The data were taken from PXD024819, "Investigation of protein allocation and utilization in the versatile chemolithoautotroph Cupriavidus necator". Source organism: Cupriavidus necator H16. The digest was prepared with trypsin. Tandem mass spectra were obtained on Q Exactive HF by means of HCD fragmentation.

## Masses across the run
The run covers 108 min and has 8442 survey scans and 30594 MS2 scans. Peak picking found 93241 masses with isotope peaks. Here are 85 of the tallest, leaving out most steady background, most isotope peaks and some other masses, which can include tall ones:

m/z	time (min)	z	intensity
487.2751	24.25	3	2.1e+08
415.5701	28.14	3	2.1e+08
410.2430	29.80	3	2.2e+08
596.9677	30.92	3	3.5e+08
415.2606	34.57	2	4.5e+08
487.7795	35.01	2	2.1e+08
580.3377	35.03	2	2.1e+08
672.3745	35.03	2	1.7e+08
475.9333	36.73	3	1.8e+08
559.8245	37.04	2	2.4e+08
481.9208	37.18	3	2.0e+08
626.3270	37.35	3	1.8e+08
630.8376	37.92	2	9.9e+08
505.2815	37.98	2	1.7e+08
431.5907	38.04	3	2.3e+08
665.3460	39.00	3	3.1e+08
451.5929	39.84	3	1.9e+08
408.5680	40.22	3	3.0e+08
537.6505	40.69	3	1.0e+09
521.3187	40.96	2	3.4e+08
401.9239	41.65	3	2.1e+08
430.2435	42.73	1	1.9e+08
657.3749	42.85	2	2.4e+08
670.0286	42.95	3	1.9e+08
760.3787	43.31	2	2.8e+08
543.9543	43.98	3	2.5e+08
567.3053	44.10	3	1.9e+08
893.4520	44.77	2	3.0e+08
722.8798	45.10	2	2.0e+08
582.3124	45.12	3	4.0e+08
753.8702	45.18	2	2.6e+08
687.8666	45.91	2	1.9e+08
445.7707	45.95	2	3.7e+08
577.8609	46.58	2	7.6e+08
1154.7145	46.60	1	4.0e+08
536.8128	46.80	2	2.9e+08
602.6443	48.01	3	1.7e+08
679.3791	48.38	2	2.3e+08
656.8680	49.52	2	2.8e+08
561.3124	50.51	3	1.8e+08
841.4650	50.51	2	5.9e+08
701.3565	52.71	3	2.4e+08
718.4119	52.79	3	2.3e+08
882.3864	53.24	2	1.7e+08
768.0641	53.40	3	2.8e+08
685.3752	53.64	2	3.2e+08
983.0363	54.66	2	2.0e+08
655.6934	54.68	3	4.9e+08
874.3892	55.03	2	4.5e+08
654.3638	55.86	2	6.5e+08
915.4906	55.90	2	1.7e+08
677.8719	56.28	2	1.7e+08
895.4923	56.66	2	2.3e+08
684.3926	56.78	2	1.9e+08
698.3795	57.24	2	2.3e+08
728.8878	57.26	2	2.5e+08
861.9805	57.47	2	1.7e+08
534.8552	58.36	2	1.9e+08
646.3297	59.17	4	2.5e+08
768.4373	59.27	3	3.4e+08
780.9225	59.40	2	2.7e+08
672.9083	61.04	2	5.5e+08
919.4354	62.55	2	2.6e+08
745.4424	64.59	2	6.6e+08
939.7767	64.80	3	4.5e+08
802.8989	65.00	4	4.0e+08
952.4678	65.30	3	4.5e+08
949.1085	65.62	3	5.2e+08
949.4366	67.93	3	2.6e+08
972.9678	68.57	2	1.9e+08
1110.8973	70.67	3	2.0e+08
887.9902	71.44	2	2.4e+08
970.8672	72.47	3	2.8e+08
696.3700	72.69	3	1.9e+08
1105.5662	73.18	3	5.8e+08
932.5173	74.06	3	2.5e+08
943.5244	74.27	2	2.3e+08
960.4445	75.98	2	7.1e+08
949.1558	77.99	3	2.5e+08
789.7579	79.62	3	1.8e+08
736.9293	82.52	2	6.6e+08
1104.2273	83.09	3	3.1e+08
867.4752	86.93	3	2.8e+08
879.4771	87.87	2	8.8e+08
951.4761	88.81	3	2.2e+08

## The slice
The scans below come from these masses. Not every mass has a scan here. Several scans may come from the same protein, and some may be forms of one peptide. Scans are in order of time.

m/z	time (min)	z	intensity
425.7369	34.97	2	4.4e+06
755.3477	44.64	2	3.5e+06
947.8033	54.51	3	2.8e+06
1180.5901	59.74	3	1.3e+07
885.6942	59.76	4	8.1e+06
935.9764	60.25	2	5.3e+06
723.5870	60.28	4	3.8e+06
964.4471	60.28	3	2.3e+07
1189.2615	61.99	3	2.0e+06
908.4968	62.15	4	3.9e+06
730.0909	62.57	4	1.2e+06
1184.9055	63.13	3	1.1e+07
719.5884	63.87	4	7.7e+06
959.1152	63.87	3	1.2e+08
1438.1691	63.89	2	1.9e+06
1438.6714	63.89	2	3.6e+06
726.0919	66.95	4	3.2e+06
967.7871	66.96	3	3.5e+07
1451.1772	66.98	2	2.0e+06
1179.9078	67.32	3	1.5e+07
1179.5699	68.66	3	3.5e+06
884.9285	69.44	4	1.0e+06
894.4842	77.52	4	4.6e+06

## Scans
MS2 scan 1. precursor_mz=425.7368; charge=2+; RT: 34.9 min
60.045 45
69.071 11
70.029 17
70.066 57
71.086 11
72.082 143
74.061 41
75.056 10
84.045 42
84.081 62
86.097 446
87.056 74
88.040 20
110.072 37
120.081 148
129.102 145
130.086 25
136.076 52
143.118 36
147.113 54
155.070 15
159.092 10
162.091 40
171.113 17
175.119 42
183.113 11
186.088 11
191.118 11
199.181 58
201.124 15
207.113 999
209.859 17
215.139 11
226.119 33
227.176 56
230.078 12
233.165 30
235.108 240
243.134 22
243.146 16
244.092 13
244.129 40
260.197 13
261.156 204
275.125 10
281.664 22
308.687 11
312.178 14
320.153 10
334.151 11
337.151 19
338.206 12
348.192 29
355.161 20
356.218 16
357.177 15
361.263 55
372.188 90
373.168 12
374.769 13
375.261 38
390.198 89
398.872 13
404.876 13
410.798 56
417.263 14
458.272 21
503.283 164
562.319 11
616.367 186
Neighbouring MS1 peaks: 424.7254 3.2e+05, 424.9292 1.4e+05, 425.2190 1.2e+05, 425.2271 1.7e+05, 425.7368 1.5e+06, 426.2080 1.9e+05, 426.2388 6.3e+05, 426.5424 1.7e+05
Best hit: SFLLENK, 99%
Protein: Ketol-acid reductoisomerase (NADP(+)) (ilvC, Q0KCU2)
Ions assigned: {"a2": 207.113, "imm(L/I)": 86.097, "b2": 235.108, "y2": 261.156, "y5": 616.367, "y4": 503.283, "imm(F)": 120.081, "y1-H2O": 129.102, "y3-H2O": 372.188, "y3": 390.198, "imm(N)": 87.056, "imm(K-NH3)": 84.081, "internal LL-CO": 199.181, "internal LL": 227.176, "y1": 147.113, "a1": 60.045, "imm(E-H2O)": 84.045, "y2-NH3": 244.129, "b3": 348.192, "y1-NH3": 130.086, "internal LE": 243.134, "y2-H2O": 243.146, "internal LLE": 356.218, "internal LEN": 357.177, "internal EN": 244.092, "internal LLE-H2O": 338.206, "y3-NH3": 373.168, "internal LE-CO": 215.139, "y5²⁺": 308.687}

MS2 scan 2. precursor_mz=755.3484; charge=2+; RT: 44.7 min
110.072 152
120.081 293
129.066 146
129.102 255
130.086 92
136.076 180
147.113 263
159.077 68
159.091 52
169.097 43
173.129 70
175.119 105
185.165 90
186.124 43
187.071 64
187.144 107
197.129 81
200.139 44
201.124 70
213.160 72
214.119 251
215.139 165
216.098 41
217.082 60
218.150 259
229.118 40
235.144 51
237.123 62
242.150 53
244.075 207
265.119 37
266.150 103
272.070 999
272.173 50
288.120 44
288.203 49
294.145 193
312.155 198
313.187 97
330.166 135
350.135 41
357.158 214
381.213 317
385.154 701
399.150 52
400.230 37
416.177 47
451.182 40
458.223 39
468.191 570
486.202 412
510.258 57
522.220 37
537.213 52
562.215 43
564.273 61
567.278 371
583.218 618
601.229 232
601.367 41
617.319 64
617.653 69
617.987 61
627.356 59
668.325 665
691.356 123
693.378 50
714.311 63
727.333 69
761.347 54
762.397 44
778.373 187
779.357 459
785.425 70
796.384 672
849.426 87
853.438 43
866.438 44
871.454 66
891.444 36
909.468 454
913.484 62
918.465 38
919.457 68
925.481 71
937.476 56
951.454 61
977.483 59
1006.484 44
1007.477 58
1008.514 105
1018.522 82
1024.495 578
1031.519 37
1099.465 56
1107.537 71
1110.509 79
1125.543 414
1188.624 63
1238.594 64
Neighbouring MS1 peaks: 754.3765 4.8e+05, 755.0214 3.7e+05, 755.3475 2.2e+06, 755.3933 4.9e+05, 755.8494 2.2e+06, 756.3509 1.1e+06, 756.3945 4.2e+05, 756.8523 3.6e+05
Best hit: (-17.03)-QC(+57.02)LTDIQTGEYAK, 99%
Protein: Ketol-acid reductoisomerase (NADP(+)) (ilvC, Q0KCU2)
Ions assigned: {"b2": 272.070, "b3": 385.154, "y7": 796.384, "y6": 668.325, "b5-H2O": 583.218, "y9": 1024.495, "b4-H2O": 468.191, "y7-NH3": 779.357, "y8": 909.468, "y10": 1125.543, "b4": 486.202, "y5": 567.278, "y3": 381.213, "y1": 147.113, "y2": 218.150, "y1-H2O": 129.102, "b5": 601.229, "a3": 357.158, "a2": 244.075, "internal LTD-H2O": 312.155, "y7-H2O": 778.373, "imm(Y)": 136.076, "internal LT": 215.139, "internal LTD": 330.166, "internal LT-CO": 187.144, "y1-NH3": 130.086, "internal LT-H2O": 197.129, "y10-H2O": 1107.537, "y2-NH3": 201.124, "internal TG": 159.077, "internal GE": 187.071, "b6": 714.311, "internal TD": 217.082, "y9-NH3": 1007.477, "y4": 510.258, "internal IQ": 242.150, "internal QTGE": 416.177, "y9-H2O": 1006.484, "internal TGE": 288.120, "y2-H2O": 200.139, "internal GEY": 350.135, "internal TGEY": 451.182, "internal DI": 229.118, "internal TDIQ": 458.223}
Further peaks fit a co-eluting peptide: VNVLGTTNLLQAC(+57.02)ADVGHQPR/3 at m/z 755.06, with y1 175.119, b2 214.119, y2 272.173, b3 313.187, y3 400.230, y6 693.378, y10 1110.509

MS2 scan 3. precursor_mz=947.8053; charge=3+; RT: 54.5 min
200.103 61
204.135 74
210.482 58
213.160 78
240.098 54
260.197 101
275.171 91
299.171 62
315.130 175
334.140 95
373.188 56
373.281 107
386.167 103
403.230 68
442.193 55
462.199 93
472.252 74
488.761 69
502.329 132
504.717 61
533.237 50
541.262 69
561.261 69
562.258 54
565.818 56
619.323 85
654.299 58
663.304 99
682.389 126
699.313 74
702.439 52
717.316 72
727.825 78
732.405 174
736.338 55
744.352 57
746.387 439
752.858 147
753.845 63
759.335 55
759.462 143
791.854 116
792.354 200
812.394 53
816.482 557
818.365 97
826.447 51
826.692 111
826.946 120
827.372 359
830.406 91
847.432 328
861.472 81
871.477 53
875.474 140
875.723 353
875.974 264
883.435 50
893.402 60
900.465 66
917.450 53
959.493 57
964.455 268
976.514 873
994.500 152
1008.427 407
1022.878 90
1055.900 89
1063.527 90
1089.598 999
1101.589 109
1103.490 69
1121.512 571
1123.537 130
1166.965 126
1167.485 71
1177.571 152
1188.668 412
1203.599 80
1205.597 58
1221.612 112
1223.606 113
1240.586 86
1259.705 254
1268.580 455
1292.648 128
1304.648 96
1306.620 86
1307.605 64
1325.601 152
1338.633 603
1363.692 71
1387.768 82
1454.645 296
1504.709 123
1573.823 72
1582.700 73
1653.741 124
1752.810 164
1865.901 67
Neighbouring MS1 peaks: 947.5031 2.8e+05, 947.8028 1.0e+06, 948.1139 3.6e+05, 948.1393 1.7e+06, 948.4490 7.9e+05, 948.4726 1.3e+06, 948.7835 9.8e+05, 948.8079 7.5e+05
Best hit: FREETETDLFGEQAVLC(+57.02)GGTVELIK, 99%
Protein: Ketol-acid reductoisomerase (NADP(+)) (ilvC, Q0KCU2)
Ions assigned: {"y10": 1089.598, "y9": 976.514, "b9": 1121.512, "y8": 816.482, "b10": 1268.580, "y11": 1188.668, "b8": 1008.427, "b14²⁺": 827.372, "b12": 1454.645, "y12": 1259.705, "b6": 792.354, "internal GEQ": 315.130, "b15": 1752.810, "b11": 1325.601, "y7": 759.462, "y4": 502.329, "b14": 1653.741, "b13²⁺": 791.854, "y3": 373.281, "internal GEQA": 386.167, "y2": 260.197, "b5": 663.304, "b14-H2O²⁺": 818.365, "internal FGE": 334.140, "internal FGEQ": 462.199, "a10": 1240.586, "y13": 1387.768, "internal VL": 213.160, "b12²⁺": 727.825, "b13": 1582.700, "y15": 1573.823, "b9²⁺": 561.261, "y9²⁺": 488.761, "b16": 1865.901, "internal QAV": 299.171, "b8²⁺": 504.717, "internal QA": 200.103, "b7": 893.402, "b11-H2O²⁺": 654.299, "y9-NH3": 959.493, "internal VLC(+57.02)": 373.188, "b4": 562.258, "y6": 702.439}

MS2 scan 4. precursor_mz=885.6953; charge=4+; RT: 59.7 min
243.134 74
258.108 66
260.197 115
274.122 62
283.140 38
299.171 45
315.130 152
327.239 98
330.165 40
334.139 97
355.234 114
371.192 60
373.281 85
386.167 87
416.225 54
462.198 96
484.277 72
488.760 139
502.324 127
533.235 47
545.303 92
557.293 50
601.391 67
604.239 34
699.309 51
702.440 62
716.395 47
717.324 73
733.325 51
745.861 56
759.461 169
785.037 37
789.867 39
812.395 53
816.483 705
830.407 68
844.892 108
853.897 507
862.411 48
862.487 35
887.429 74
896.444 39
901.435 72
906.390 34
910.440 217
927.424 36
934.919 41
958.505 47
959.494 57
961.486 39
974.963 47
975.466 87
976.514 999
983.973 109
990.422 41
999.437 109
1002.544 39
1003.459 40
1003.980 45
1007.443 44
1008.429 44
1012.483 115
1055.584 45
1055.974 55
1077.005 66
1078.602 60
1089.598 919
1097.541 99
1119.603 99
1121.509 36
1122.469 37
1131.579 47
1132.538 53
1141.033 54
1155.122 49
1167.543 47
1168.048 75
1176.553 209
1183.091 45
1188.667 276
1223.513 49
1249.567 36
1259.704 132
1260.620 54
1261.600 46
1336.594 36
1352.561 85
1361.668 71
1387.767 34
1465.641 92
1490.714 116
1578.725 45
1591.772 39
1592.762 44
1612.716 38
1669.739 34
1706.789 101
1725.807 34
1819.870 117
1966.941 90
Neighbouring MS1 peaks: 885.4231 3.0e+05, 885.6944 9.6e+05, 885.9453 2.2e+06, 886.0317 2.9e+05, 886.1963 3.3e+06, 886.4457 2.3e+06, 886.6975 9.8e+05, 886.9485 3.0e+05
Against scan 3, the neutral mass is about 698.36 Da heavier. The peaks in common include that scan's y7, y8, y9, y9²⁺, y10, y11, y12 and y13. Shifted by that mass: that scan's b4 to 1260.620 (b11 here), b5 to 1361.668 (b12 here), b6 to 1490.714 (b13 here), b7 to 1591.772 (b14 here), b8 to 1706.789 (b15 here).
Best hit: AGIIETNFREETETDLFGEQAVLC(+57.02)GGTVELIK, 99%
Protein: Ketol-acid reductoisomerase (NADP(+)) (ilvC, Q0KCU2)
Ions assigned: {"y9": 976.514, "y10": 1089.598, "y8": 816.483, "b15²⁺": 853.897, "y11": 1188.667, "b16²⁺": 910.440, "b21²⁺": 1176.553, "y7": 759.461, "internal GEQ": 315.130, "y9²⁺": 488.760, "y12": 1259.704, "y4": 502.324, "b16": 1819.870, "b13": 1490.714, "y2": 260.197, "b18²⁺": 1012.483, "b4": 355.234, "b17²⁺": 983.973, "b15-H2O²⁺": 844.892, "b15": 1706.789, "a4": 327.239, "internal FGE": 334.139, "internal FGEQ": 462.198, "y10²⁺": 545.303, "b17": 1966.941, "internal GEQA": 386.167, "b17-NH3²⁺": 975.466, "y3": 373.281, "b21-NH3²⁺": 1168.048, "internal IE": 243.134, "b16-H2O²⁺": 901.435, "b5": 484.277, "b12": 1361.668, "y5": 601.391, "internal EQ": 258.108, "b19²⁺": 1077.005, "internal LC(+57.02)": 274.122, "y6": 702.440, "y9-NH3": 959.494, "b13²⁺": 745.861, "b11": 1260.620, "b20²⁺": 1141.033, "b10-H2O²⁺": 557.293, "b21-H2O²⁺": 1167.543, "b10": 1131.579, "b17-H2O²⁺": 974.963, "y9-H2O": 958.505, "b18-NH3²⁺": 1003.980, "internal QAV": 299.171, "b14 13C": 1592.762, "internal TDL": 330.165, "b9": 1002.544, "b14": 1591.772, "y13": 1387.767}

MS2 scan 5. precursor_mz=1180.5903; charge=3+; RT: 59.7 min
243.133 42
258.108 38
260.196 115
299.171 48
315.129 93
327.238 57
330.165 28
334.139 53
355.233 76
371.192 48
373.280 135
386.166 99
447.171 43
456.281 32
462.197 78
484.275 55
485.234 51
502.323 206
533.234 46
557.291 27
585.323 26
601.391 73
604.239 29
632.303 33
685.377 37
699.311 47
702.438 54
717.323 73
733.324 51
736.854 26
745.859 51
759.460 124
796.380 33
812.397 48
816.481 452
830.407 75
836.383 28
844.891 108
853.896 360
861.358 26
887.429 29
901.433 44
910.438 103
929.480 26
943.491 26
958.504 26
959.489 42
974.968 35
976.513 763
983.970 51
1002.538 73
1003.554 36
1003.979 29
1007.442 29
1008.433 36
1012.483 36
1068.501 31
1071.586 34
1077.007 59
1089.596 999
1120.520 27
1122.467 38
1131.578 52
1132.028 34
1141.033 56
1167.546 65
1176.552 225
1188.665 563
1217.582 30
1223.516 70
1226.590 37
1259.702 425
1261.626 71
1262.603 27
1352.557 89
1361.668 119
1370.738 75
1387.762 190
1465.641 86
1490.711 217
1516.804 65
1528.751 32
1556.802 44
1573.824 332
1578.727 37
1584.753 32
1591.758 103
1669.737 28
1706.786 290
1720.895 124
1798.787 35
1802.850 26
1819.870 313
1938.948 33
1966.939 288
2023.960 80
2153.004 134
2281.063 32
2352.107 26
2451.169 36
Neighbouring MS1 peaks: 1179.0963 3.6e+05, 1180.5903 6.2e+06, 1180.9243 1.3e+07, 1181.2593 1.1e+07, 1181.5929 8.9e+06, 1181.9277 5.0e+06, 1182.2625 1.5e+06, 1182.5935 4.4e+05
Same neutral mass as scan 4, at another charge and at about the same time. The peaks in common include that scan's y6, y7, y8, y9, y10, y11, y12 and y13.
Best hit: AGIIETNFREETETDLFGEQAVLC(+57.02)GGTVELIK, 99%
Protein: Ketol-acid reductoisomerase (NADP(+)) (ilvC, Q0KCU2)
Ions assigned: {"y10": 1089.596, "y9": 976.513, "y11": 1188.665, "y8": 816.481, "y12": 1259.702, "b15²⁺": 853.896, "y15": 1573.824, "b16": 1819.870, "b15": 1706.786, "b17": 1966.939, "b21²⁺": 1176.552, "b13": 1490.711, "y4": 502.323, "y13": 1387.762, "y3": 373.280, "b19": 2153.004, "y16": 1720.895, "y7": 759.460, "b12": 1361.668, "y2": 260.196, "b15-H2O²⁺": 844.891, "b16²⁺": 910.438, "b14": 1591.758, "internal GEQA": 386.166, "internal GEQ": 315.129, "b18": 2023.960, "internal FGEQ": 462.197, "b4": 355.233, "y13-NH3": 1370.738, "y5": 601.391, "b9": 1002.538, "y14": 1516.804, "b21-H2O²⁺": 1167.546, "b19²⁺": 1077.007, "a4": 327.238, "b20²⁺": 1141.033, "b5": 484.275, "y6": 702.438, "internal FGE": 334.139, "b10": 1131.578, "b13²⁺": 745.859, "b17²⁺": 983.970, "internal QAV": 299.171, "b16-H2O²⁺": 901.433, "y15-NH3": 1556.802, "internal TETD": 447.171, "y9-NH3": 959.489, "internal IE": 243.133, "internal EQ": 258.108, "y13-H2O²⁺": 685.377, "b18²⁺": 1012.483, "b22": 2451.169, "b17-H2O²⁺": 974.968, "b20-H2O²⁺": 1132.028, "y10-H2O": 1071.586, "a17": 1938.948, "b14²⁺": 796.380, "b20": 2281.063, "y28-NH3²⁺": 1584.753, "a5": 456.281, "y27²⁺": 1528.751, "b22-NH3²⁺": 1217.582, "b18-NH3²⁺": 1003.979, "internal TDL": 330.165, "b10-H2O²⁺": 557.291, "b16-NH3": 1802.850, "b21": 2352.107, "y9-H2O": 958.504, "b13-H2O²⁺": 736.854, "b6": 585.323}

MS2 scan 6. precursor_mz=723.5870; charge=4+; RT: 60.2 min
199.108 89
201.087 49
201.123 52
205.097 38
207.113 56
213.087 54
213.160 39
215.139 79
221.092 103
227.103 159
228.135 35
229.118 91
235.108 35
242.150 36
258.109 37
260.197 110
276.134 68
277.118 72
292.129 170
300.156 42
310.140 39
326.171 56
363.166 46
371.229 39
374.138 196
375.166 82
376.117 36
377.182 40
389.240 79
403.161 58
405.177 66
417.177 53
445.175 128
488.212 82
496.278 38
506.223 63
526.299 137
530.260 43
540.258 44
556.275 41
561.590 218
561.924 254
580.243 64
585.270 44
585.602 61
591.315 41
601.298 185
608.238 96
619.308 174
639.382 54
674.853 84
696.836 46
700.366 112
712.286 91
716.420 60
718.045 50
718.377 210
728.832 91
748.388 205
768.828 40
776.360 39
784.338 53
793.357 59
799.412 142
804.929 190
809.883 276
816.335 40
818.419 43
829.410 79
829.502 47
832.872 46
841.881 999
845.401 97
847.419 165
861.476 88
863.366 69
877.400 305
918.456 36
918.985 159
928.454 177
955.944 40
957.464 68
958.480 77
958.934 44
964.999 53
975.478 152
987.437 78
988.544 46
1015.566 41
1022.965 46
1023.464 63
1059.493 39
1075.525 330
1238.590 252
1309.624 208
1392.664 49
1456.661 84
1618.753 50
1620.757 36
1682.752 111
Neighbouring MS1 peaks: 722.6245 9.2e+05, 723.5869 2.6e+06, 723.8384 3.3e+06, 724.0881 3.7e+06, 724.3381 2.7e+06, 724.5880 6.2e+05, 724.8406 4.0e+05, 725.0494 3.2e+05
Best hit: AGFETLVEAGYAPEM(+15.99)AYFEC(+57.02)LHELK, 99%
Protein: Ketol-acid reductoisomerase (NADP(+)) (ilvC, Q0KCU2)
Ions assigned: {"y13²⁺": 841.881, "y8": 1075.525, "y14²⁺": 877.400, "y13-CH4SO²⁺": 809.883, "y13³⁺ 13C": 561.924, "y9": 1238.590, "y13³⁺": 561.590, "b7": 718.377, "y10": 1309.624, "internal PEM(+15.99)": 374.138, "b6-H2O": 601.298, "y7": 928.454, "b6": 619.308, "internal AGY": 292.129, "b8": 847.419, "internal PE": 227.103, "b10": 975.478, "y6": 799.412, "y4": 526.299, "internal APEM(+15.99)": 445.175, "b7-H2O": 700.366, "y13": 1682.752, "y2": 260.197, "internal GY": 221.092, "y14-CH4SO²⁺": 845.401, "internal PEM(+15.99)AY": 608.238, "y11²⁺": 728.832, "internal VE": 229.118, "internal PE-CO": 199.108, "y11": 1456.661, "b5-H2O": 488.212, "y3": 389.240, "b8-H2O": 829.410, "internal TL": 215.139, "y16²⁺": 987.437, "internal FE": 277.118, "b10-H2O": 957.464, "b3": 276.134, "b4": 405.177, "b5": 506.223, "y17²⁺ 13C": 1023.464, "y14³⁺ 13C": 585.602, "y12²⁺": 793.357, "internal YA-CO": 207.113, "y5": 639.382, "internal VE-CO": 201.123, "y13-CH4SO": 1618.753, "internal EA": 201.087, "y11-CH4SO": 1392.664, "y13-H2O²⁺": 832.872, "internal AGYA": 363.166, "y11-CH4SO²⁺": 696.836, "y17²⁺": 1022.965, "y14³⁺": 585.270, "y15²⁺": 958.934, "internal VEA": 300.156, "a6": 591.315, "a4": 377.182, "internal LV": 213.160, "y3-H2O": 371.229, "internal GF": 205.097, "internal EAG": 258.109, "b9": 918.456, "internal YA": 235.108}
Further peaks fit a co-eluting peptide: GAVLNVNDAAAC(+57.02)DALIDEIVK/3 at m/z 724.37, with b3 228.135, y6 716.420, y7 829.502, y9 1015.566

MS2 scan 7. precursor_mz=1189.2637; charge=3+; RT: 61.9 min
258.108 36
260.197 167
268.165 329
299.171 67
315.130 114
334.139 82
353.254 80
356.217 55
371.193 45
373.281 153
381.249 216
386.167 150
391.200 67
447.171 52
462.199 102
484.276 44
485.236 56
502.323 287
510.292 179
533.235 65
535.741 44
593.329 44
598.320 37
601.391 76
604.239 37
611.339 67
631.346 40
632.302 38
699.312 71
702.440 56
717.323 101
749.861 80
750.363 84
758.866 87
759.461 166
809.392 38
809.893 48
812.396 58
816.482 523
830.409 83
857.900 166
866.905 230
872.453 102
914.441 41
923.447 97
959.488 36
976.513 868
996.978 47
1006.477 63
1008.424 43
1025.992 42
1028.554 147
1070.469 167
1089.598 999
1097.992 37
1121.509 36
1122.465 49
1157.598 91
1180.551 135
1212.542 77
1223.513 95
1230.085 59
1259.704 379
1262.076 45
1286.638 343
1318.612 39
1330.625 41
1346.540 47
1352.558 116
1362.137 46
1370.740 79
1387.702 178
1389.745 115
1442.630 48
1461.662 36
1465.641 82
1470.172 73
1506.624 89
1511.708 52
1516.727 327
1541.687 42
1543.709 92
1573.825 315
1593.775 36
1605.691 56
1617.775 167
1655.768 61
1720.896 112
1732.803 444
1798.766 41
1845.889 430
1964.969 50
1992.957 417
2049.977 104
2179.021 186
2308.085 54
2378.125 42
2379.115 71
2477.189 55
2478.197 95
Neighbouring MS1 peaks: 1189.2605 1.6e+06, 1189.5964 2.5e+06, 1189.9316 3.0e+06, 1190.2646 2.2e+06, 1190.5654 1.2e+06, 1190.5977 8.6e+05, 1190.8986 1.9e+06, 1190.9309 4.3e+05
Against scan 4, the neutral mass is about 26.02 Da heavier. The peaks in common include that scan's y4, y5, y6, y7, y8, y9, y10 and y12. Moved by the same mass: scan 4's b4 to 381.249, b5 to 510.292, b9 to 1028.554, b10 to 1157.598, b11 to 1286.638.
Best hit: (+26.02)-AGIIETNFREETETDLFGEQAVLC(+57.02)GGTVELIK, 75% or something else, 25%
Protein: Ketol-acid reductoisomerase (NADP(+)) (ilvC, Q0KCU2), if the peptide is right
Ions assigned: {"y10": 1089.598, "y9": 976.513, "y8": 816.482, "b15": 1732.803, "b16": 1845.889, "b17": 1992.957, "y12": 1259.704, "b11": 1286.638, "b3": 268.165, "b13": 1516.727, "y15": 1573.825, "y4": 502.323, "b15²⁺": 866.905, "b4": 381.249, "b19": 2179.021, "b5": 510.292, "y2": 260.197, "b14": 1617.775, "y7": 759.461, "b15-H2O²⁺": 857.900, "y3": 373.281, "internal GEQA": 386.167, "b9": 1028.554, "b21-H2O²⁺": 1180.551, "internal GEQ": 315.130, "y16": 1720.896, "b18": 2049.977, "internal FGEQ": 462.199, "b8": 872.453, "b16²⁺": 923.447, "b22 13C": 2478.197, "b10": 1157.598, "b13²⁺": 758.866, "b13-H2O²⁺ 13C": 750.363, "internal FGE": 334.139, "a4": 353.254, "b13-H2O²⁺": 749.861, "y13-NH3": 1370.740, "y5": 601.391, "b21 13C": 2379.115, "b6": 611.339, "internal QAV": 299.171, "b22-H2O²⁺": 1230.085, "y6": 702.440, "b22": 2477.189, "internal IIE": 356.217, "internal TETD": 447.171, "a17": 1964.969, "b14²⁺ 13C": 809.893, "b17²⁺": 996.978, "b6-H2O": 593.329, "b21": 2378.125, "b16-H2O²⁺": 914.441, "b14²⁺": 809.392, "y9-NH3": 959.488, "internal EQ": 258.108}

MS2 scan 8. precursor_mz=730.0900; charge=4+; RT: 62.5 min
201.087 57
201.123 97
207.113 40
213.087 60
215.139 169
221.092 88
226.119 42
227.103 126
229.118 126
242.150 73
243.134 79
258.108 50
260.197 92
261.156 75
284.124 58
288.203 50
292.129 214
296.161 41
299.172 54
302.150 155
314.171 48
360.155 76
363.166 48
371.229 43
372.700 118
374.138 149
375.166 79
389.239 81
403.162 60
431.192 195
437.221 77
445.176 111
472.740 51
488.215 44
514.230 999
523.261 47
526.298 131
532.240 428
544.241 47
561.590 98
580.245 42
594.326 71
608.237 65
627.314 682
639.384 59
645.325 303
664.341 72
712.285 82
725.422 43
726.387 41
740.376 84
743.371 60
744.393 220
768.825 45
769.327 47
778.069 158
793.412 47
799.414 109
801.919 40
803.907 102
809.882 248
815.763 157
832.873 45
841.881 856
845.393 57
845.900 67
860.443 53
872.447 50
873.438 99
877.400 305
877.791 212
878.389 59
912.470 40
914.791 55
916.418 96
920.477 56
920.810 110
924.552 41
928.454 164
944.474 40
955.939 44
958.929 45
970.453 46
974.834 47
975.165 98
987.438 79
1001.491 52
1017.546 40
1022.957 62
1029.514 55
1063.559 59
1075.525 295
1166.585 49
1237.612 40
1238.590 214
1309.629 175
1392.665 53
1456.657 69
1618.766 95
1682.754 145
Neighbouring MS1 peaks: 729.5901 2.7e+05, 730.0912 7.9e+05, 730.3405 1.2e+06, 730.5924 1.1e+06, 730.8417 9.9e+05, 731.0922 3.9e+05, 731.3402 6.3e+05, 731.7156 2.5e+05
Relative to scan 6, the neutral mass is about 26.01 Da heavier. The peaks in common include that scan's y11, y13, y13²⁺, y13³⁺, y14²⁺, y15²⁺, y16²⁺ and y17²⁺. Moved by the same mass: scan 6's b3 to 302.150, b4 to 431.192, b5 to 532.240, b6 to 645.325, b7 to 744.393.
Best hit: (+26.02)-AGFETLVEAGYAPEM(+15.99)AYFEC(+57.02)LHELK, 80% or something else, 20%
Protein: Ketol-acid reductoisomerase (NADP(+)) (ilvC, Q0KCU2), if the peptide is right
Ions assigned: {"b5-H2O": 514.230, "y13²⁺": 841.881, "b6-H2O": 627.314, "b5": 532.240, "y14²⁺": 877.400, "b6": 645.325, "y8": 1075.525, "y13-CH4SO²⁺": 809.882, "b7": 744.393, "internal AGY": 292.129, "y9": 1238.590, "b4": 431.192, "y10": 1309.629, "internal TL": 215.139, "y7": 928.454, "b3": 302.150, "internal PEM(+15.99)": 374.138, "y13": 1682.754, "y4": 526.298, "internal PE": 227.103, "internal VE": 229.118, "internal APEM(+15.99)": 445.176, "y6": 799.414, "b8": 873.438, "y13³⁺": 561.590, "internal VE-CO": 201.123, "y13-CH4SO": 1618.766, "y2": 260.197, "internal GY": 221.092, "y3": 389.239, "y16²⁺": 987.438, "internal EL": 243.134, "y11": 1456.657, "internal PEM(+15.99)AY": 608.237, "y17²⁺": 1022.957, "internal EC(+57.02)L": 403.162, "y5": 639.384, "internal EA": 201.087, "y11-CH4SO": 1392.665, "b10": 1001.491, "internal EAG": 258.108, "internal AGYA": 363.166, "y13-H2O²⁺": 832.873, "y15²⁺": 958.929, "y3-H2O": 371.229, "b7-H2O": 726.387, "b9": 944.474}

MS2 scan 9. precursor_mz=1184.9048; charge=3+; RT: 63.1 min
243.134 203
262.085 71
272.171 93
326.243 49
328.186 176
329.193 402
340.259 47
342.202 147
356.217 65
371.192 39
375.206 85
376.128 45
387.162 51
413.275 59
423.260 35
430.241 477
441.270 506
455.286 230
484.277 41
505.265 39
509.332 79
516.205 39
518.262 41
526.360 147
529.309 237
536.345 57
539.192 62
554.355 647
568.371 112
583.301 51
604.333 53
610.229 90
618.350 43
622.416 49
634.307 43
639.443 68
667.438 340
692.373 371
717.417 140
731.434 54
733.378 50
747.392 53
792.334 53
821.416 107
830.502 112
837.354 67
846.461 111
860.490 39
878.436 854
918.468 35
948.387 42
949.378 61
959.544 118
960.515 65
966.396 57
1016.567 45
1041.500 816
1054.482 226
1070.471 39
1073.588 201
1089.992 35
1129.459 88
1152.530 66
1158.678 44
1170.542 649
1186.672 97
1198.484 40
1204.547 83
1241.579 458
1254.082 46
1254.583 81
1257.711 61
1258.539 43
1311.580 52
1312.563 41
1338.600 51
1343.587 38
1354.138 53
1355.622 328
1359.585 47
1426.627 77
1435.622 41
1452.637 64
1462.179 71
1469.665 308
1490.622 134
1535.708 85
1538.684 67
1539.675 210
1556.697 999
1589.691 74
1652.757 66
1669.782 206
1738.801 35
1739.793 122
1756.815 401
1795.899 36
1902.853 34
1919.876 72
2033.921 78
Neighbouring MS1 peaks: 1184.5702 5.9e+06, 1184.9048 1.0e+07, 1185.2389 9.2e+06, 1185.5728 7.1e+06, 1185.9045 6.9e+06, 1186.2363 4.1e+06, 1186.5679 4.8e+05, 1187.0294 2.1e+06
Best hit: LIVDLIYEGGIANM(+15.99)NYSISNNAEYGEYVTGPR isolated at M+1, 99%
Protein: Ketol-acid reductoisomerase (NADP(+)) (ilvC, Q0KCU2)
Ions assigned: {"y14": 1556.697, "y8": 878.436, "y9": 1041.500, "y10": 1170.542, "b5": 554.355, "b4": 441.270, "y4": 430.241, "y11": 1241.579, "y3": 329.193, "y16": 1756.815, "y6": 692.373, "b6": 667.438, "y12": 1355.622, "y13": 1469.665, "y5": 529.309, "y14-NH3": 1539.675, "y15": 1669.782, "b10": 1073.588, "internal IVD": 328.186, "internal DLI": 342.202, "a5": 526.360, "y16-NH3": 1739.793, "b8": 959.544, "b7": 830.502, "y7": 821.416, "b11": 1186.672, "y2": 272.171, "y18": 2033.921, "y17": 1919.876, "internal NM(+15.99)": 262.085, "a6": 639.443, "y14-H2O": 1538.684, "y10-H2O": 1152.530, "y15-NH3": 1652.757, "y13-NH3": 1452.637, "internal NM(+15.99)NY": 539.192, "b12": 1257.711, "a4": 413.275, "b5-H2O": 536.345, "internal SNNA": 387.162, "y12-NH3": 1338.600, "b3": 326.243, "b9": 1016.567, "internal NM(+15.99)N": 376.128, "a11": 1158.678, "internal DLIY": 505.265, "b16": 1795.899, "y16-H2O": 1738.801, "b4-H2O": 423.260, "y17-NH3": 1902.853}

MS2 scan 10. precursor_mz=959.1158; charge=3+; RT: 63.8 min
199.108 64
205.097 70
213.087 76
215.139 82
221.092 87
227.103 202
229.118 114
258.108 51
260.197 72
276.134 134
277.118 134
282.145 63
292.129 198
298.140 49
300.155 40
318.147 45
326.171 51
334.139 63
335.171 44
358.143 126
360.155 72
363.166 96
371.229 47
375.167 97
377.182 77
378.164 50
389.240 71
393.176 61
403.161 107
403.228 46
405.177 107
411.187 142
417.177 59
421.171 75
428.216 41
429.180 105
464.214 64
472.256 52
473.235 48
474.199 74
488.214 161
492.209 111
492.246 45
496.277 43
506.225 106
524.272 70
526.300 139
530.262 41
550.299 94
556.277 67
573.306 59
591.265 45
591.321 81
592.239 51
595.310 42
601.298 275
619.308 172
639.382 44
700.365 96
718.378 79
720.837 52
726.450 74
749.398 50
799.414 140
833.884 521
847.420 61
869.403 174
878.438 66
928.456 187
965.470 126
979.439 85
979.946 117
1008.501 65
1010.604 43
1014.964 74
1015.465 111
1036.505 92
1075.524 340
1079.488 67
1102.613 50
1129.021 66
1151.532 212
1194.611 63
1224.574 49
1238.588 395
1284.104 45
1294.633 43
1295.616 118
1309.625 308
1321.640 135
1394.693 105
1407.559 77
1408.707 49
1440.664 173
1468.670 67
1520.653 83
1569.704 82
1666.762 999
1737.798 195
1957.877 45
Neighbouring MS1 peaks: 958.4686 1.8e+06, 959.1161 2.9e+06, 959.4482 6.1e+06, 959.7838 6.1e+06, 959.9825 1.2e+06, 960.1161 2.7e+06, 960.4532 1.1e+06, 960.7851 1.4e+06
Against scan 6, the neutral mass is about 15.99 Da lighter. Recurring here: that scan's y3, y4, y5, y6, y7, y8, y9 and y10. Moved by the same mass, divided by the ion's charge: scan 6's y11 to 1440.664, y11²⁺ to 720.837, y13 to 1666.762, y13²⁺ to 833.884, y14²⁺ to 869.403.
Best hit: AGFETLVEAGYAPEMAYFEC(+57.02)LHELK, 99%
Protein: Ketol-acid reductoisomerase (NADP(+)) (ilvC, Q0KCU2)
Ions assigned: {"y13": 1666.762, "y13²⁺": 833.884, "y9": 1238.588, "y8": 1075.524, "y10": 1309.625, "b6-H2O": 601.298, "internal PE": 227.103, "internal AGY": 292.129, "y14": 1737.798, "y7": 928.456, "y14²⁺": 869.403, "y11": 1440.664, "b6": 619.308, "b5-H2O": 488.214, "y6": 799.414, "y4": 526.300, "b3": 276.134, "internal FE": 277.118, "internal PEM": 358.143, "y16²⁺ 13C": 979.946, "internal VE": 229.118, "y17²⁺ 13C": 1015.465, "b4": 405.177, "b5": 506.225, "internal APEM": 429.180, "internal AGYA": 363.166, "b7-H2O": 700.365, "internal GY": 221.092, "y16²⁺": 979.439, "y12": 1569.704, "internal TL": 215.139, "b7": 718.378, "a4": 377.182, "internal EAGY": 421.171, "y17²⁺": 1014.964, "y2": 260.197, "internal FET-H2O": 360.155, "y3": 389.240, "internal GF": 205.097, "y18²⁺": 1079.488, "y19²⁺": 1129.021, "internal PE-CO": 199.108, "internal VEA-H2O": 282.145, "internal GFE": 334.139, "b8": 847.420, "y11²⁺": 720.837, "internal EAG": 258.108, "internal PEMAY": 592.239, "internal FET": 378.164, "internal APE": 298.140, "y3-H2O": 371.229, "y16": 1957.877, "y5": 639.382, "internal VEA": 300.155}

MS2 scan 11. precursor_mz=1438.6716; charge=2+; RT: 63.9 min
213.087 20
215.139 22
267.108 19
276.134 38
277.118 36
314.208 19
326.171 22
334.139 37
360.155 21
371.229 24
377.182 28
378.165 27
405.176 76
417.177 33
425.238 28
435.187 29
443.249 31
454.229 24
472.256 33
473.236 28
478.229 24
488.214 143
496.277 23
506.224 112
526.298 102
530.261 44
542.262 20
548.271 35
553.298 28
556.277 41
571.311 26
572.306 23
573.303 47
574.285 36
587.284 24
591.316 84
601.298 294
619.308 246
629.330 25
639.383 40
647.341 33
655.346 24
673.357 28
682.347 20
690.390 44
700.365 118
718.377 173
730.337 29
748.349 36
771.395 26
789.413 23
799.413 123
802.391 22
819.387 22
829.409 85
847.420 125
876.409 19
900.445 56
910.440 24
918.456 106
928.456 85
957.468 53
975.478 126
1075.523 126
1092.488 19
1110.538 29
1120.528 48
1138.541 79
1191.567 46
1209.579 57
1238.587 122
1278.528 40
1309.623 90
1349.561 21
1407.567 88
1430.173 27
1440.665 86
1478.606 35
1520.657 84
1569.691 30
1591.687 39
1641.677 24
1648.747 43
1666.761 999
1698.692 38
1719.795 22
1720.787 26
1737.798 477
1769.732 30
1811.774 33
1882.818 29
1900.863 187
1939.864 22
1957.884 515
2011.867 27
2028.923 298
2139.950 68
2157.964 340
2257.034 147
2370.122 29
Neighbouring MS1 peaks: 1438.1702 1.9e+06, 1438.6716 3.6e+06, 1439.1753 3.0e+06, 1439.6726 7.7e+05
Best hit: AGFETLVEAGYAPEMAYFEC(+57.02)LHELK isolated at M+1, 99%
Protein: Ketol-acid reductoisomerase (NADP(+)) (ilvC, Q0KCU2)
Ions assigned: {"y13": 1666.761, "y16": 1957.884, "y14": 1737.798, "y18": 2157.964, "y17": 2028.923, "b6-H2O": 601.298, "b6": 619.308, "y15": 1900.863, "b7": 718.377, "y19": 2257.034, "b5-H2O": 488.214, "b10": 975.478, "y8": 1075.523, "b8": 847.420, "y6": 799.413, "y9": 1238.587, "b7-H2O": 700.365, "b5": 506.224, "b9": 918.456, "y4": 526.298, "y10": 1309.623, "y11": 1440.665, "y7": 928.456, "b8-H2O": 829.409, "a6": 591.316, "b11": 1138.541, "b4": 405.176, "y18-H2O": 2139.950, "b12": 1209.579, "b9-H2O": 900.445, "b10-H2O": 957.468, "b11-H2O": 1120.528, "b12-H2O": 1191.567, "y13-H2O": 1648.747, "y5": 639.383, "b3": 276.134, "internal GFE": 334.139, "internal FE": 277.118, "internal ETLV": 443.249, "internal GFET": 435.187, "y20": 2370.122, "a4": 377.182, "internal FET": 378.165, "y14-H2O 13C": 1720.787, "a5": 478.229, "y7-H2O": 910.440, "y3-H2O": 371.229, "internal TL": 215.139, "y14-H2O": 1719.795, "y16-H2O": 1939.864, "internal FET-H2O": 360.155, "internal TLV": 314.208, "internal HE": 267.108}

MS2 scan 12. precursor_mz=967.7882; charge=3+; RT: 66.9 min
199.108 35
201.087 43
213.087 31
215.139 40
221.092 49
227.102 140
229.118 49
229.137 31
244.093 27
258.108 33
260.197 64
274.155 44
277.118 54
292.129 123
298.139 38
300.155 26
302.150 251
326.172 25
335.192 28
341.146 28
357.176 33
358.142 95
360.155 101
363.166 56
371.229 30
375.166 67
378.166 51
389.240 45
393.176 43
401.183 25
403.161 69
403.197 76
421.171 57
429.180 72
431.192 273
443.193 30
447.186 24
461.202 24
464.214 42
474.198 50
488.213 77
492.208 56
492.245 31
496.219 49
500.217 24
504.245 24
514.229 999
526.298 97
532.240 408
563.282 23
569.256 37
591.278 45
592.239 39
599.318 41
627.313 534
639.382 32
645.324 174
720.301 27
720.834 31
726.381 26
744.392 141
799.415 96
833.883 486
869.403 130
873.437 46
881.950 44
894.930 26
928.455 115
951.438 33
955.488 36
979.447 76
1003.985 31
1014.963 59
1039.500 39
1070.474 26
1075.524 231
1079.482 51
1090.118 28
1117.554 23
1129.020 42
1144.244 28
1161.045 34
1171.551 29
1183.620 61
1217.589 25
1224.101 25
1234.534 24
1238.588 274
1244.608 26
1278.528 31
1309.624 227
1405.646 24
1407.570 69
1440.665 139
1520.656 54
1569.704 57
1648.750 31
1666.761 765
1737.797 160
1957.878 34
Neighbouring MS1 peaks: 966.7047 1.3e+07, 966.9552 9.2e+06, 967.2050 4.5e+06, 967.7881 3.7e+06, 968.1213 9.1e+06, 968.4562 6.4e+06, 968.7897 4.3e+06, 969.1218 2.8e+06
Compared with scan 10, this peptide measures about 26.02 Da heavier. The peaks in common include that scan's y13²⁺, y14, y14²⁺, y16, y16²⁺, y17²⁺, y18²⁺ and y19²⁺. Shifted by that mass: scan 10's b3 to 302.150, b4 to 431.192, b5 to 532.240, b6 to 645.324, b7 to 744.392.
Best hit: (+26.02)-AGFETLVEAGYAPEMAYFEC(+57.02)LHELK, 90%
Protein: Ketol-acid reductoisomerase (NADP(+)) (ilvC, Q0KCU2)
Ions assigned: {"b5-H2O": 514.229, "y13": 1666.761, "b6-H2O": 627.313, "y13²⁺": 833.883, "b5": 532.240, "y9": 1238.588, "b4": 431.192, "b3": 302.150, "y8": 1075.524, "y10": 1309.624, "b6": 645.324, "y14": 1737.797, "b7": 744.392, "internal PE": 227.102, "y11": 1440.665, "y14²⁺": 869.403, "internal AGY": 292.129, "y7": 928.455, "internal FET-H2O": 360.155, "y4": 526.298, "y6": 799.415, "internal PEM": 358.142, "y16²⁺": 979.447, "a4": 403.197, "internal APEM": 429.180, "y2": 260.197, "y17²⁺": 1014.963, "y12": 1569.704, "internal EAGY": 421.171, "internal AGYA": 363.166, "internal FE": 277.118, "y18²⁺": 1079.482, "internal FET": 378.166, "internal VE": 229.118, "internal GY": 221.092, "b8": 873.437, "y3": 389.240, "a3": 274.155, "internal EA": 201.087, "y19²⁺": 1129.020, "internal TL": 215.139, "internal APE": 298.139, "internal PE-CO": 199.108, "y16": 1957.878, "internal VEAG": 357.176, "internal EAG": 258.108, "y5": 639.382, "y11²⁺": 720.834, "y13-H2O": 1648.750, "y3-H2O": 371.229, "b7-H2O": 726.381, "y18-H2O²⁺": 1070.474, "internal VEA": 300.155, "b12-H2O": 1217.589, "internal YAPE": 461.202, "a5": 504.245}

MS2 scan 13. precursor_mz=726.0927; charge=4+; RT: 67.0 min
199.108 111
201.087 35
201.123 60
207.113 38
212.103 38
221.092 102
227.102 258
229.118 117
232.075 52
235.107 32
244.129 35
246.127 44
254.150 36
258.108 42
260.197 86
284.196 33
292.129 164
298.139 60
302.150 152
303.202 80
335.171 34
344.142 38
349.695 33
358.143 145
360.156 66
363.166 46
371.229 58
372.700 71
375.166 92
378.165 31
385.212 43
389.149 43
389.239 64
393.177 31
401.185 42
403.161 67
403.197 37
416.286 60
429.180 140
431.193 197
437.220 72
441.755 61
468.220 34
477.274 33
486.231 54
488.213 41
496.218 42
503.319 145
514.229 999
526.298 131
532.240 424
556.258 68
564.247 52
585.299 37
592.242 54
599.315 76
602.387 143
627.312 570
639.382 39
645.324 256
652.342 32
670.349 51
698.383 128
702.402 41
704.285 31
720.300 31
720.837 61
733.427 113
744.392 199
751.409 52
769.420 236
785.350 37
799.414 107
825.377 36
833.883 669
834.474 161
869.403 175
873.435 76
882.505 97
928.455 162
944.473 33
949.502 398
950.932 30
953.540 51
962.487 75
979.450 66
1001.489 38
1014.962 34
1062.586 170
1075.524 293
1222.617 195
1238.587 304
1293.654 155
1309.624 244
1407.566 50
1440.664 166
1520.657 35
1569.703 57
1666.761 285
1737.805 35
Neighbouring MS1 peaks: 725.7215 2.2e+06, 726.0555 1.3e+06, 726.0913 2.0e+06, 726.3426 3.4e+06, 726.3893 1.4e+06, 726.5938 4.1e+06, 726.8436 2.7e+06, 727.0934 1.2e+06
Same neutral mass as scan 12, at another charge and at about the same time. Shared peaks include scan 12's y11²⁺, y12, y13, y13²⁺, y14, y14²⁺, y16²⁺ and y17²⁺.
Best hit: (+26.02)-AGFETLVEAGYAPEMAYFEC(+57.02)LHELK, 90%
Protein: Ketol-acid reductoisomerase (NADP(+)) (ilvC, Q0KCU2)
Ions assigned: {"b5-H2O": 514.229, "y13²⁺": 833.883, "b6-H2O": 627.312, "b5": 532.240, "y9": 1238.587, "y8": 1075.524, "y13": 1666.761, "internal PE": 227.102, "b6": 645.324, "y10": 1309.624, "b7": 744.392, "b4": 431.193, "y14²⁺": 869.403, "y11": 1440.664, "internal AGY": 292.129, "y7": 928.455, "b3": 302.150, "internal PEM": 358.143, "internal APEM": 429.180, "y4": 526.298, "internal VE": 229.118, "internal PE-CO": 199.108, "y6": 799.414, "internal GY": 221.092, "y2": 260.197, "b8": 873.435, "y13³⁺": 556.258, "y16²⁺": 979.450, "internal FET-H2O": 360.156, "y3": 389.239, "y11²⁺": 720.837, "internal VE-CO": 201.123, "internal APE": 298.139, "y3-H2O": 371.229, "y12": 1569.703, "internal PEMAY": 592.242, "internal AGYA": 363.166, "internal EAG": 258.108, "y5": 639.382, "b10": 1001.489, "internal YA-CO": 207.113, "y12²⁺": 785.350, "a4": 403.197, "y13-NH3²⁺": 825.377, "internal EA": 201.087, "y14": 1737.805, "y17²⁺": 1014.962, "b9": 944.473, "internal YA": 235.107, "internal FET": 378.165, "y15²⁺": 950.932}

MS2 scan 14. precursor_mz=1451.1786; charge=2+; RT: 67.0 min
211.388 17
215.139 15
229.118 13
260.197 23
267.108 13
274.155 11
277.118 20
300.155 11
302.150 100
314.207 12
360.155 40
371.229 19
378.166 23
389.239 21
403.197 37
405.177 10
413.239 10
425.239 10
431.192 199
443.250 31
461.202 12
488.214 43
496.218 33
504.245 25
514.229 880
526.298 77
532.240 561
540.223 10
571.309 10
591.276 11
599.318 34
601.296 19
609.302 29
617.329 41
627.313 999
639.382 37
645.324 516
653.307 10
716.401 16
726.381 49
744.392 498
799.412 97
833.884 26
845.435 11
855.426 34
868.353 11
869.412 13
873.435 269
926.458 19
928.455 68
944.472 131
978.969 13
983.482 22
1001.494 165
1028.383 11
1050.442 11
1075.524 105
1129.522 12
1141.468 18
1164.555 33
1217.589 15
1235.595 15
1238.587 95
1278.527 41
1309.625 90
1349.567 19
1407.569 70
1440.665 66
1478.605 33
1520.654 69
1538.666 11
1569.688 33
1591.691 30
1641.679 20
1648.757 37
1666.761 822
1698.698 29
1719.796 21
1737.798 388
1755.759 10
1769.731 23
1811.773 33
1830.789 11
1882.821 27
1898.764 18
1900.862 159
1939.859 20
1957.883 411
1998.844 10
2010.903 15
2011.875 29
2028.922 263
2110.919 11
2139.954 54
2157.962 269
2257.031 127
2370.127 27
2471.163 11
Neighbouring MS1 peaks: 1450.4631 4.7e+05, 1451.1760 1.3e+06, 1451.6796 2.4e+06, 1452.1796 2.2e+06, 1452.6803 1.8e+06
Same neutral mass as scan 12, in a different charge state and at about the same time. The peaks in common include scan 12's y8, y9, y10, y11, y13, y13²⁺, y14 and y16.
Best hit: (+26.02)-AGFETLVEAGYAPEMAYFEC(+57.02)LHELK, 90%
Protein: Ketol-acid reductoisomerase (NADP(+)) (ilvC, Q0KCU2)
Ions assigned: {"b6-H2O": 627.313, "b5-H2O": 514.229, "y13": 1666.761, "b5": 532.240, "b6": 645.324, "b7": 744.392, "y16": 1957.883, "y14": 1737.798, "y18": 2157.962, "b8": 873.435, "y17": 2028.922, "b4": 431.192, "b10": 1001.494, "y15": 1900.862, "b9": 944.472, "y19": 2257.031, "y8": 1075.524, "b3": 302.150, "y6": 799.412, "y9": 1238.587, "y10": 1309.625, "y4": 526.298, "y7": 928.455, "y11": 1440.665, "y18-H2O": 2139.954, "b7-H2O": 726.381, "a6": 617.329, "internal FET-H2O": 360.155, "y5": 639.382, "a4": 403.197, "y13-H2O": 1648.757, "b8-H2O": 855.426, "b11": 1164.555, "internal ETLV": 443.250, "y17-NH3": 2011.875, "y20": 2370.127, "y13²⁺": 833.884, "a5": 504.245, "internal FET": 378.166, "y2": 260.197, "b10-H2O": 983.482, "y3": 389.239, "y14-H2O": 1719.796, "internal FE": 277.118, "y16-H2O": 1939.859, "y3-H2O": 371.229, "b9-H2O": 926.458, "a7": 716.401, "y17-H2O": 2010.903, "internal TL": 215.139, "b12": 1235.595, "b12-H2O": 1217.589, "internal VE": 229.118, "internal HE": 267.108, "internal TLV": 314.207, "internal YAPE": 461.202, "a8": 845.435, "a3": 274.155, "internal VEA": 300.155, "y21": 2471.163, "internal EC(+57.02)LH": 540.223, "internal LVEA": 413.239}

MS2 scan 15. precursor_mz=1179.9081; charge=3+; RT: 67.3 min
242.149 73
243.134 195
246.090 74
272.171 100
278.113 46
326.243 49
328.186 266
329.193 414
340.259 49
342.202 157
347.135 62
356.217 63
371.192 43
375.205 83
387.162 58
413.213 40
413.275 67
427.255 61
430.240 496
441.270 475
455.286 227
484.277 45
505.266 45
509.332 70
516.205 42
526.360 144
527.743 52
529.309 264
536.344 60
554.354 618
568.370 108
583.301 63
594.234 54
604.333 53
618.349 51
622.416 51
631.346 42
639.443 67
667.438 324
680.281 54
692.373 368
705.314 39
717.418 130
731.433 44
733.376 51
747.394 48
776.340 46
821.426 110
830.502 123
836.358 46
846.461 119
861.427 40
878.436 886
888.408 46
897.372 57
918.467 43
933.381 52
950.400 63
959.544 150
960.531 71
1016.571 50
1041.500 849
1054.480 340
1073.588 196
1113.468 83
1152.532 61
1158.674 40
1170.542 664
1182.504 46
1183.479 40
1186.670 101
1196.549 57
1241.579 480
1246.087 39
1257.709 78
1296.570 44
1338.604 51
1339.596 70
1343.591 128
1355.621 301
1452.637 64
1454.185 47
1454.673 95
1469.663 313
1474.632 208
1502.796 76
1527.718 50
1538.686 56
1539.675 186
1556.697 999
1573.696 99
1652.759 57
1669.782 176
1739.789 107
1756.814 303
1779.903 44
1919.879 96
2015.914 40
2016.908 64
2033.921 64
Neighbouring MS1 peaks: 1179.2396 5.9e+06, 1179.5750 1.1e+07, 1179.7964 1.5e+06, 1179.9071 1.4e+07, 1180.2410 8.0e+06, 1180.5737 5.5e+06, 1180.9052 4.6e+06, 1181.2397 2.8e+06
Best hit: LIVDLIYEGGIANMNYSISNNAEYGEYVTGPR isolated at M+2, 99%
Protein: Ketol-acid reductoisomerase (NADP(+)) (ilvC, Q0KCU2)
Ions assigned: {"y14": 1556.697, "y8": 878.436, "y9": 1041.500, "y10": 1170.542, "b5": 554.354, "y4": 430.240, "y11": 1241.579, "b4": 441.270, "y3": 329.193, "y6": 692.373, "b6": 667.438, "y13": 1469.663, "y16": 1756.814, "y12": 1355.621, "internal IVD": 328.186, "y5": 529.309, "b10": 1073.588, "y14-NH3": 1539.675, "y15": 1669.782, "internal DLI": 342.202, "b8": 959.544, "a5": 526.360, "b7": 830.502, "y16-NH3": 1739.789, "b11": 1186.670, "y2": 272.171, "y17": 1919.879, "b12": 1257.709, "b14": 1502.796, "internal NM": 246.090, "internal GIA": 242.149, "y12-NH3 13C": 1339.596, "a6": 639.443, "a4": 413.275, "y13-NH3": 1452.637, "y18": 2033.921, "y18-NH3": 2016.908, "y10-H2O": 1152.532, "b5-H2O": 536.344, "internal SNNA": 387.162, "y15-NH3": 1652.759, "y14-H2O": 1538.686, "y12-NH3": 1338.604, "b9": 1016.571, "b3": 326.243, "internal NY": 278.113, "internal DLIY": 505.266, "b16": 1779.903, "y18-H2O": 2015.914, "a11": 1158.674, "y4-NH3": 413.213}

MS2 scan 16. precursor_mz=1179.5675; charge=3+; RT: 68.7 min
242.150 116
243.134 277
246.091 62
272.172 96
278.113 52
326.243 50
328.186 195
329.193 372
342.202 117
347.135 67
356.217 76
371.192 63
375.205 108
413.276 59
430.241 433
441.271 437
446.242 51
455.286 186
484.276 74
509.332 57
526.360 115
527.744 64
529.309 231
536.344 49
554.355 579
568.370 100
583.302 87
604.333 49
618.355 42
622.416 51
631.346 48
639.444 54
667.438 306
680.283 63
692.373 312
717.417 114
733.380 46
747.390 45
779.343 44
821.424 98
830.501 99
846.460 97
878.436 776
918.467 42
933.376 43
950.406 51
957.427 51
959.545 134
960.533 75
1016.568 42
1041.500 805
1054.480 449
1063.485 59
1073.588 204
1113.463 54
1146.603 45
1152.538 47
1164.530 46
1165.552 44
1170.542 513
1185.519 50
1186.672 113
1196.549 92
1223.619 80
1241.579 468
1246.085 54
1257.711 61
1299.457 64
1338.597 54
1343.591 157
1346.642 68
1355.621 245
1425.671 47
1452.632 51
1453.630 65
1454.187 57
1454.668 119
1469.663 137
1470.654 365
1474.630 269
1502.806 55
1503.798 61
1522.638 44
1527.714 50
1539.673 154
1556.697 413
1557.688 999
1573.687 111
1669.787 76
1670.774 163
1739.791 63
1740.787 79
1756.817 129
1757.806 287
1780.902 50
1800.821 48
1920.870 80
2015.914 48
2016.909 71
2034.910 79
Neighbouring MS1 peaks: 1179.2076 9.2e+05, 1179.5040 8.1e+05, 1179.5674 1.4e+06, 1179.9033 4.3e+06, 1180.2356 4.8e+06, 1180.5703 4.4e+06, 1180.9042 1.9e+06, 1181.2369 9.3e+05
Best hit: LIVDLIYEGGIANMNYSISN(+0.98)NAEYGEYVTGPR, 55% or LIVDLIYEGGIANMN(+0.98)YSISNNAEYGEYVTGPR, 25% or LIVDLIYEGGIAN(+0.98)MNYSISNNAEYGEYVTGPR, 10%
The site of the modification is ambiguous.
Protein: Ketol-acid reductoisomerase (NADP(+)) (ilvC, Q0KCU2)
Ions assigned (best match): {"y14": 1557.688, "y9": 1041.500, "y8": 878.436, "b5": 554.355, "y10": 1170.542, "y11": 1241.579, "b4": 441.271, "y4": 430.241, "y3": 329.193, "y13": 1470.654, "y6": 692.373, "b6": 667.438, "y16": 1757.806, "y12": 1355.621, "y5": 529.309, "b10": 1073.588, "internal IVD": 328.186, "y15": 1670.774, "y14-H2O": 1539.673, "b8": 959.545, "internal DLI": 342.202, "internal GIA": 242.150, "a5": 526.360, "b11": 1186.672, "b7": 830.501, "y2": 272.172, "y17": 1920.870, "y16-H2O 13C": 1740.787, "y18": 2034.910, "y18-H2O": 2016.909, "y13-NH3": 1453.630, "y16-H2O": 1739.791, "internal NM": 246.091, "b12": 1257.711, "a4": 413.276, "a6": 639.444, "y12-NH3": 1338.597, "internal NY": 278.113, "y13-H2O": 1452.632, "b3": 326.243, "b5-H2O": 536.344, "y10-H2O": 1152.538, "y14²⁺": 779.343, "b9": 1016.568}

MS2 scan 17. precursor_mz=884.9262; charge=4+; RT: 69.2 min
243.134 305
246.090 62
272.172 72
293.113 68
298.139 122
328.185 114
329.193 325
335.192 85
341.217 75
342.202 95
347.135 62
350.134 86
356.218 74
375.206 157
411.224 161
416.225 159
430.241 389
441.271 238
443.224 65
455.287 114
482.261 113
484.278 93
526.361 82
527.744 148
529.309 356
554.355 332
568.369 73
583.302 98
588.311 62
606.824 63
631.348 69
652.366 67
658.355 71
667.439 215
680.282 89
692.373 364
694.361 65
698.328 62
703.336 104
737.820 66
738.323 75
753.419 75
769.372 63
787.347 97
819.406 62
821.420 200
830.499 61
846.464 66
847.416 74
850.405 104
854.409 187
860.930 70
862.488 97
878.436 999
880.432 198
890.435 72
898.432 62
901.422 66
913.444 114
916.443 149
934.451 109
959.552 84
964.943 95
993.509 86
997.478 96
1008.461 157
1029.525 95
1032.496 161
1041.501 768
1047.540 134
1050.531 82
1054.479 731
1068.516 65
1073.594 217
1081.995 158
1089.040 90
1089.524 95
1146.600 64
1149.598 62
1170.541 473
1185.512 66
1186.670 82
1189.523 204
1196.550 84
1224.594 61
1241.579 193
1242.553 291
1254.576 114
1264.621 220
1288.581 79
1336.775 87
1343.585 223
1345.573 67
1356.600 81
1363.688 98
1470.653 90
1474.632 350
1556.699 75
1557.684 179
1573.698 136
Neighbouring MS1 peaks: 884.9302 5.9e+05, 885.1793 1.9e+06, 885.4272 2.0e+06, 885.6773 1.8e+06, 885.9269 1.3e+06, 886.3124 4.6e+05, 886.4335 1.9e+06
Best hit: LIVDLIYEGGIANMNYSISNN(+0.98)AEYGEYVTGPR, 65% or LIVDLIYEGGIANMNYSISN(+0.98)NAEYGEYVTGPR, 20%
The site of the modification is ambiguous.
Protein: Ketol-acid reductoisomerase (NADP(+)) (ilvC, Q0KCU2)
Ions assigned (best match): {"y8": 878.436, "y9": 1041.501, "y10": 1170.541, "y4": 430.241, "y6": 692.373, "y5": 529.309, "b5": 554.355, "y3": 329.193, "b4": 441.271, "b10": 1073.594, "b6": 667.439, "y7": 821.420, "parent-H2O⁴⁺": 880.432, "y11": 1241.579, "y14": 1557.684, "internal IVD": 328.185, "internal DLI": 342.202, "y13": 1470.653, "internal YEG": 350.134, "b8": 959.552, "a5": 526.361, "b11": 1186.670, "y12": 1356.600, "y2": 272.172, "internal YE": 293.113, "internal NM": 246.090, "b7": 830.499}

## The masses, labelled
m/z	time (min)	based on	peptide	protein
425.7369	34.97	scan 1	SFLLENK	ilvC
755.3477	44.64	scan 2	(-17.03)-QC(+57.02)LTDIQTGEYAK	ilvC
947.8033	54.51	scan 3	FREETETDLFGEQAVLC(+57.02)GGTVELIK	ilvC
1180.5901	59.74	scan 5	AGIIETNFREETETDLFGEQAVLC(+57.02)GGTVELIK	ilvC
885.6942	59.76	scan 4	AGIIETNFREETETDLFGEQAVLC(+57.02)GGTVELIK	ilvC
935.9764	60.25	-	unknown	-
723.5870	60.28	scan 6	AGFETLVEAGYAPEM(+15.99)AYFEC(+57.02)LHELK	ilvC
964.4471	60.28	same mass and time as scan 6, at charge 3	AGFETLVEAGYAPEM(+15.99)AYFEC(+57.02)LHELK	ilvC
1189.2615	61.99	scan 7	(+26.02)-AGIIETNFREETETDLFGEQAVLC(+57.02)GGTVELIK (uncertain)	ilvC, if the peptide is right
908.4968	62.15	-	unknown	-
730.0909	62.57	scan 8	(+26.02)-AGFETLVEAGYAPEM(+15.99)AYFEC(+57.02)LHELK (uncertain)	ilvC, if the peptide is right
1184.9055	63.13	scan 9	LIVDLIYEGGIANM(+15.99)NYSISNNAEYGEYVTGPR isolated at M+1	ilvC
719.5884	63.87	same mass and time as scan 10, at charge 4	AGFETLVEAGYAPEMAYFEC(+57.02)LHELK	ilvC
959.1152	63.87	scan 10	AGFETLVEAGYAPEMAYFEC(+57.02)LHELK	ilvC
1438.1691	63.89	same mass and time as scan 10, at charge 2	AGFETLVEAGYAPEMAYFEC(+57.02)LHELK	ilvC
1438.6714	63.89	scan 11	AGFETLVEAGYAPEMAYFEC(+57.02)LHELK isolated at M+1	ilvC
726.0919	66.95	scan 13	(+26.02)-AGFETLVEAGYAPEMAYFEC(+57.02)LHELK	ilvC
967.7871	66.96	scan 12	(+26.02)-AGFETLVEAGYAPEMAYFEC(+57.02)LHELK	ilvC
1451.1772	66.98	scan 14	(+26.02)-AGFETLVEAGYAPEMAYFEC(+57.02)LHELK	ilvC
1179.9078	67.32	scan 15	LIVDLIYEGGIANMNYSISNNAEYGEYVTGPR isolated at M+2	ilvC
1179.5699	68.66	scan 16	LIVDLIYEGGIANMNYSISN(+0.98)NAEYGEYVTGPR (site uncertain)	ilvC
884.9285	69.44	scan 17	LIVDLIYEGGIANMNYSISNN(+0.98)AEYGEYVTGPR (site uncertain)	ilvC
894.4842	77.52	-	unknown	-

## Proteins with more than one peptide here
- Scans 1, 2, 3, 4, 5, 6, 9, 10, 11, 12, 13, 14, 15, 16 and 17: 6 peptides of Ketol-acid reductoisomerase (NADP(+)) (ilvC, Q0KCU2). These scans cover residues 176-264 and 276-295 of its 338 residues. Scans 7 and 8 may belong here too.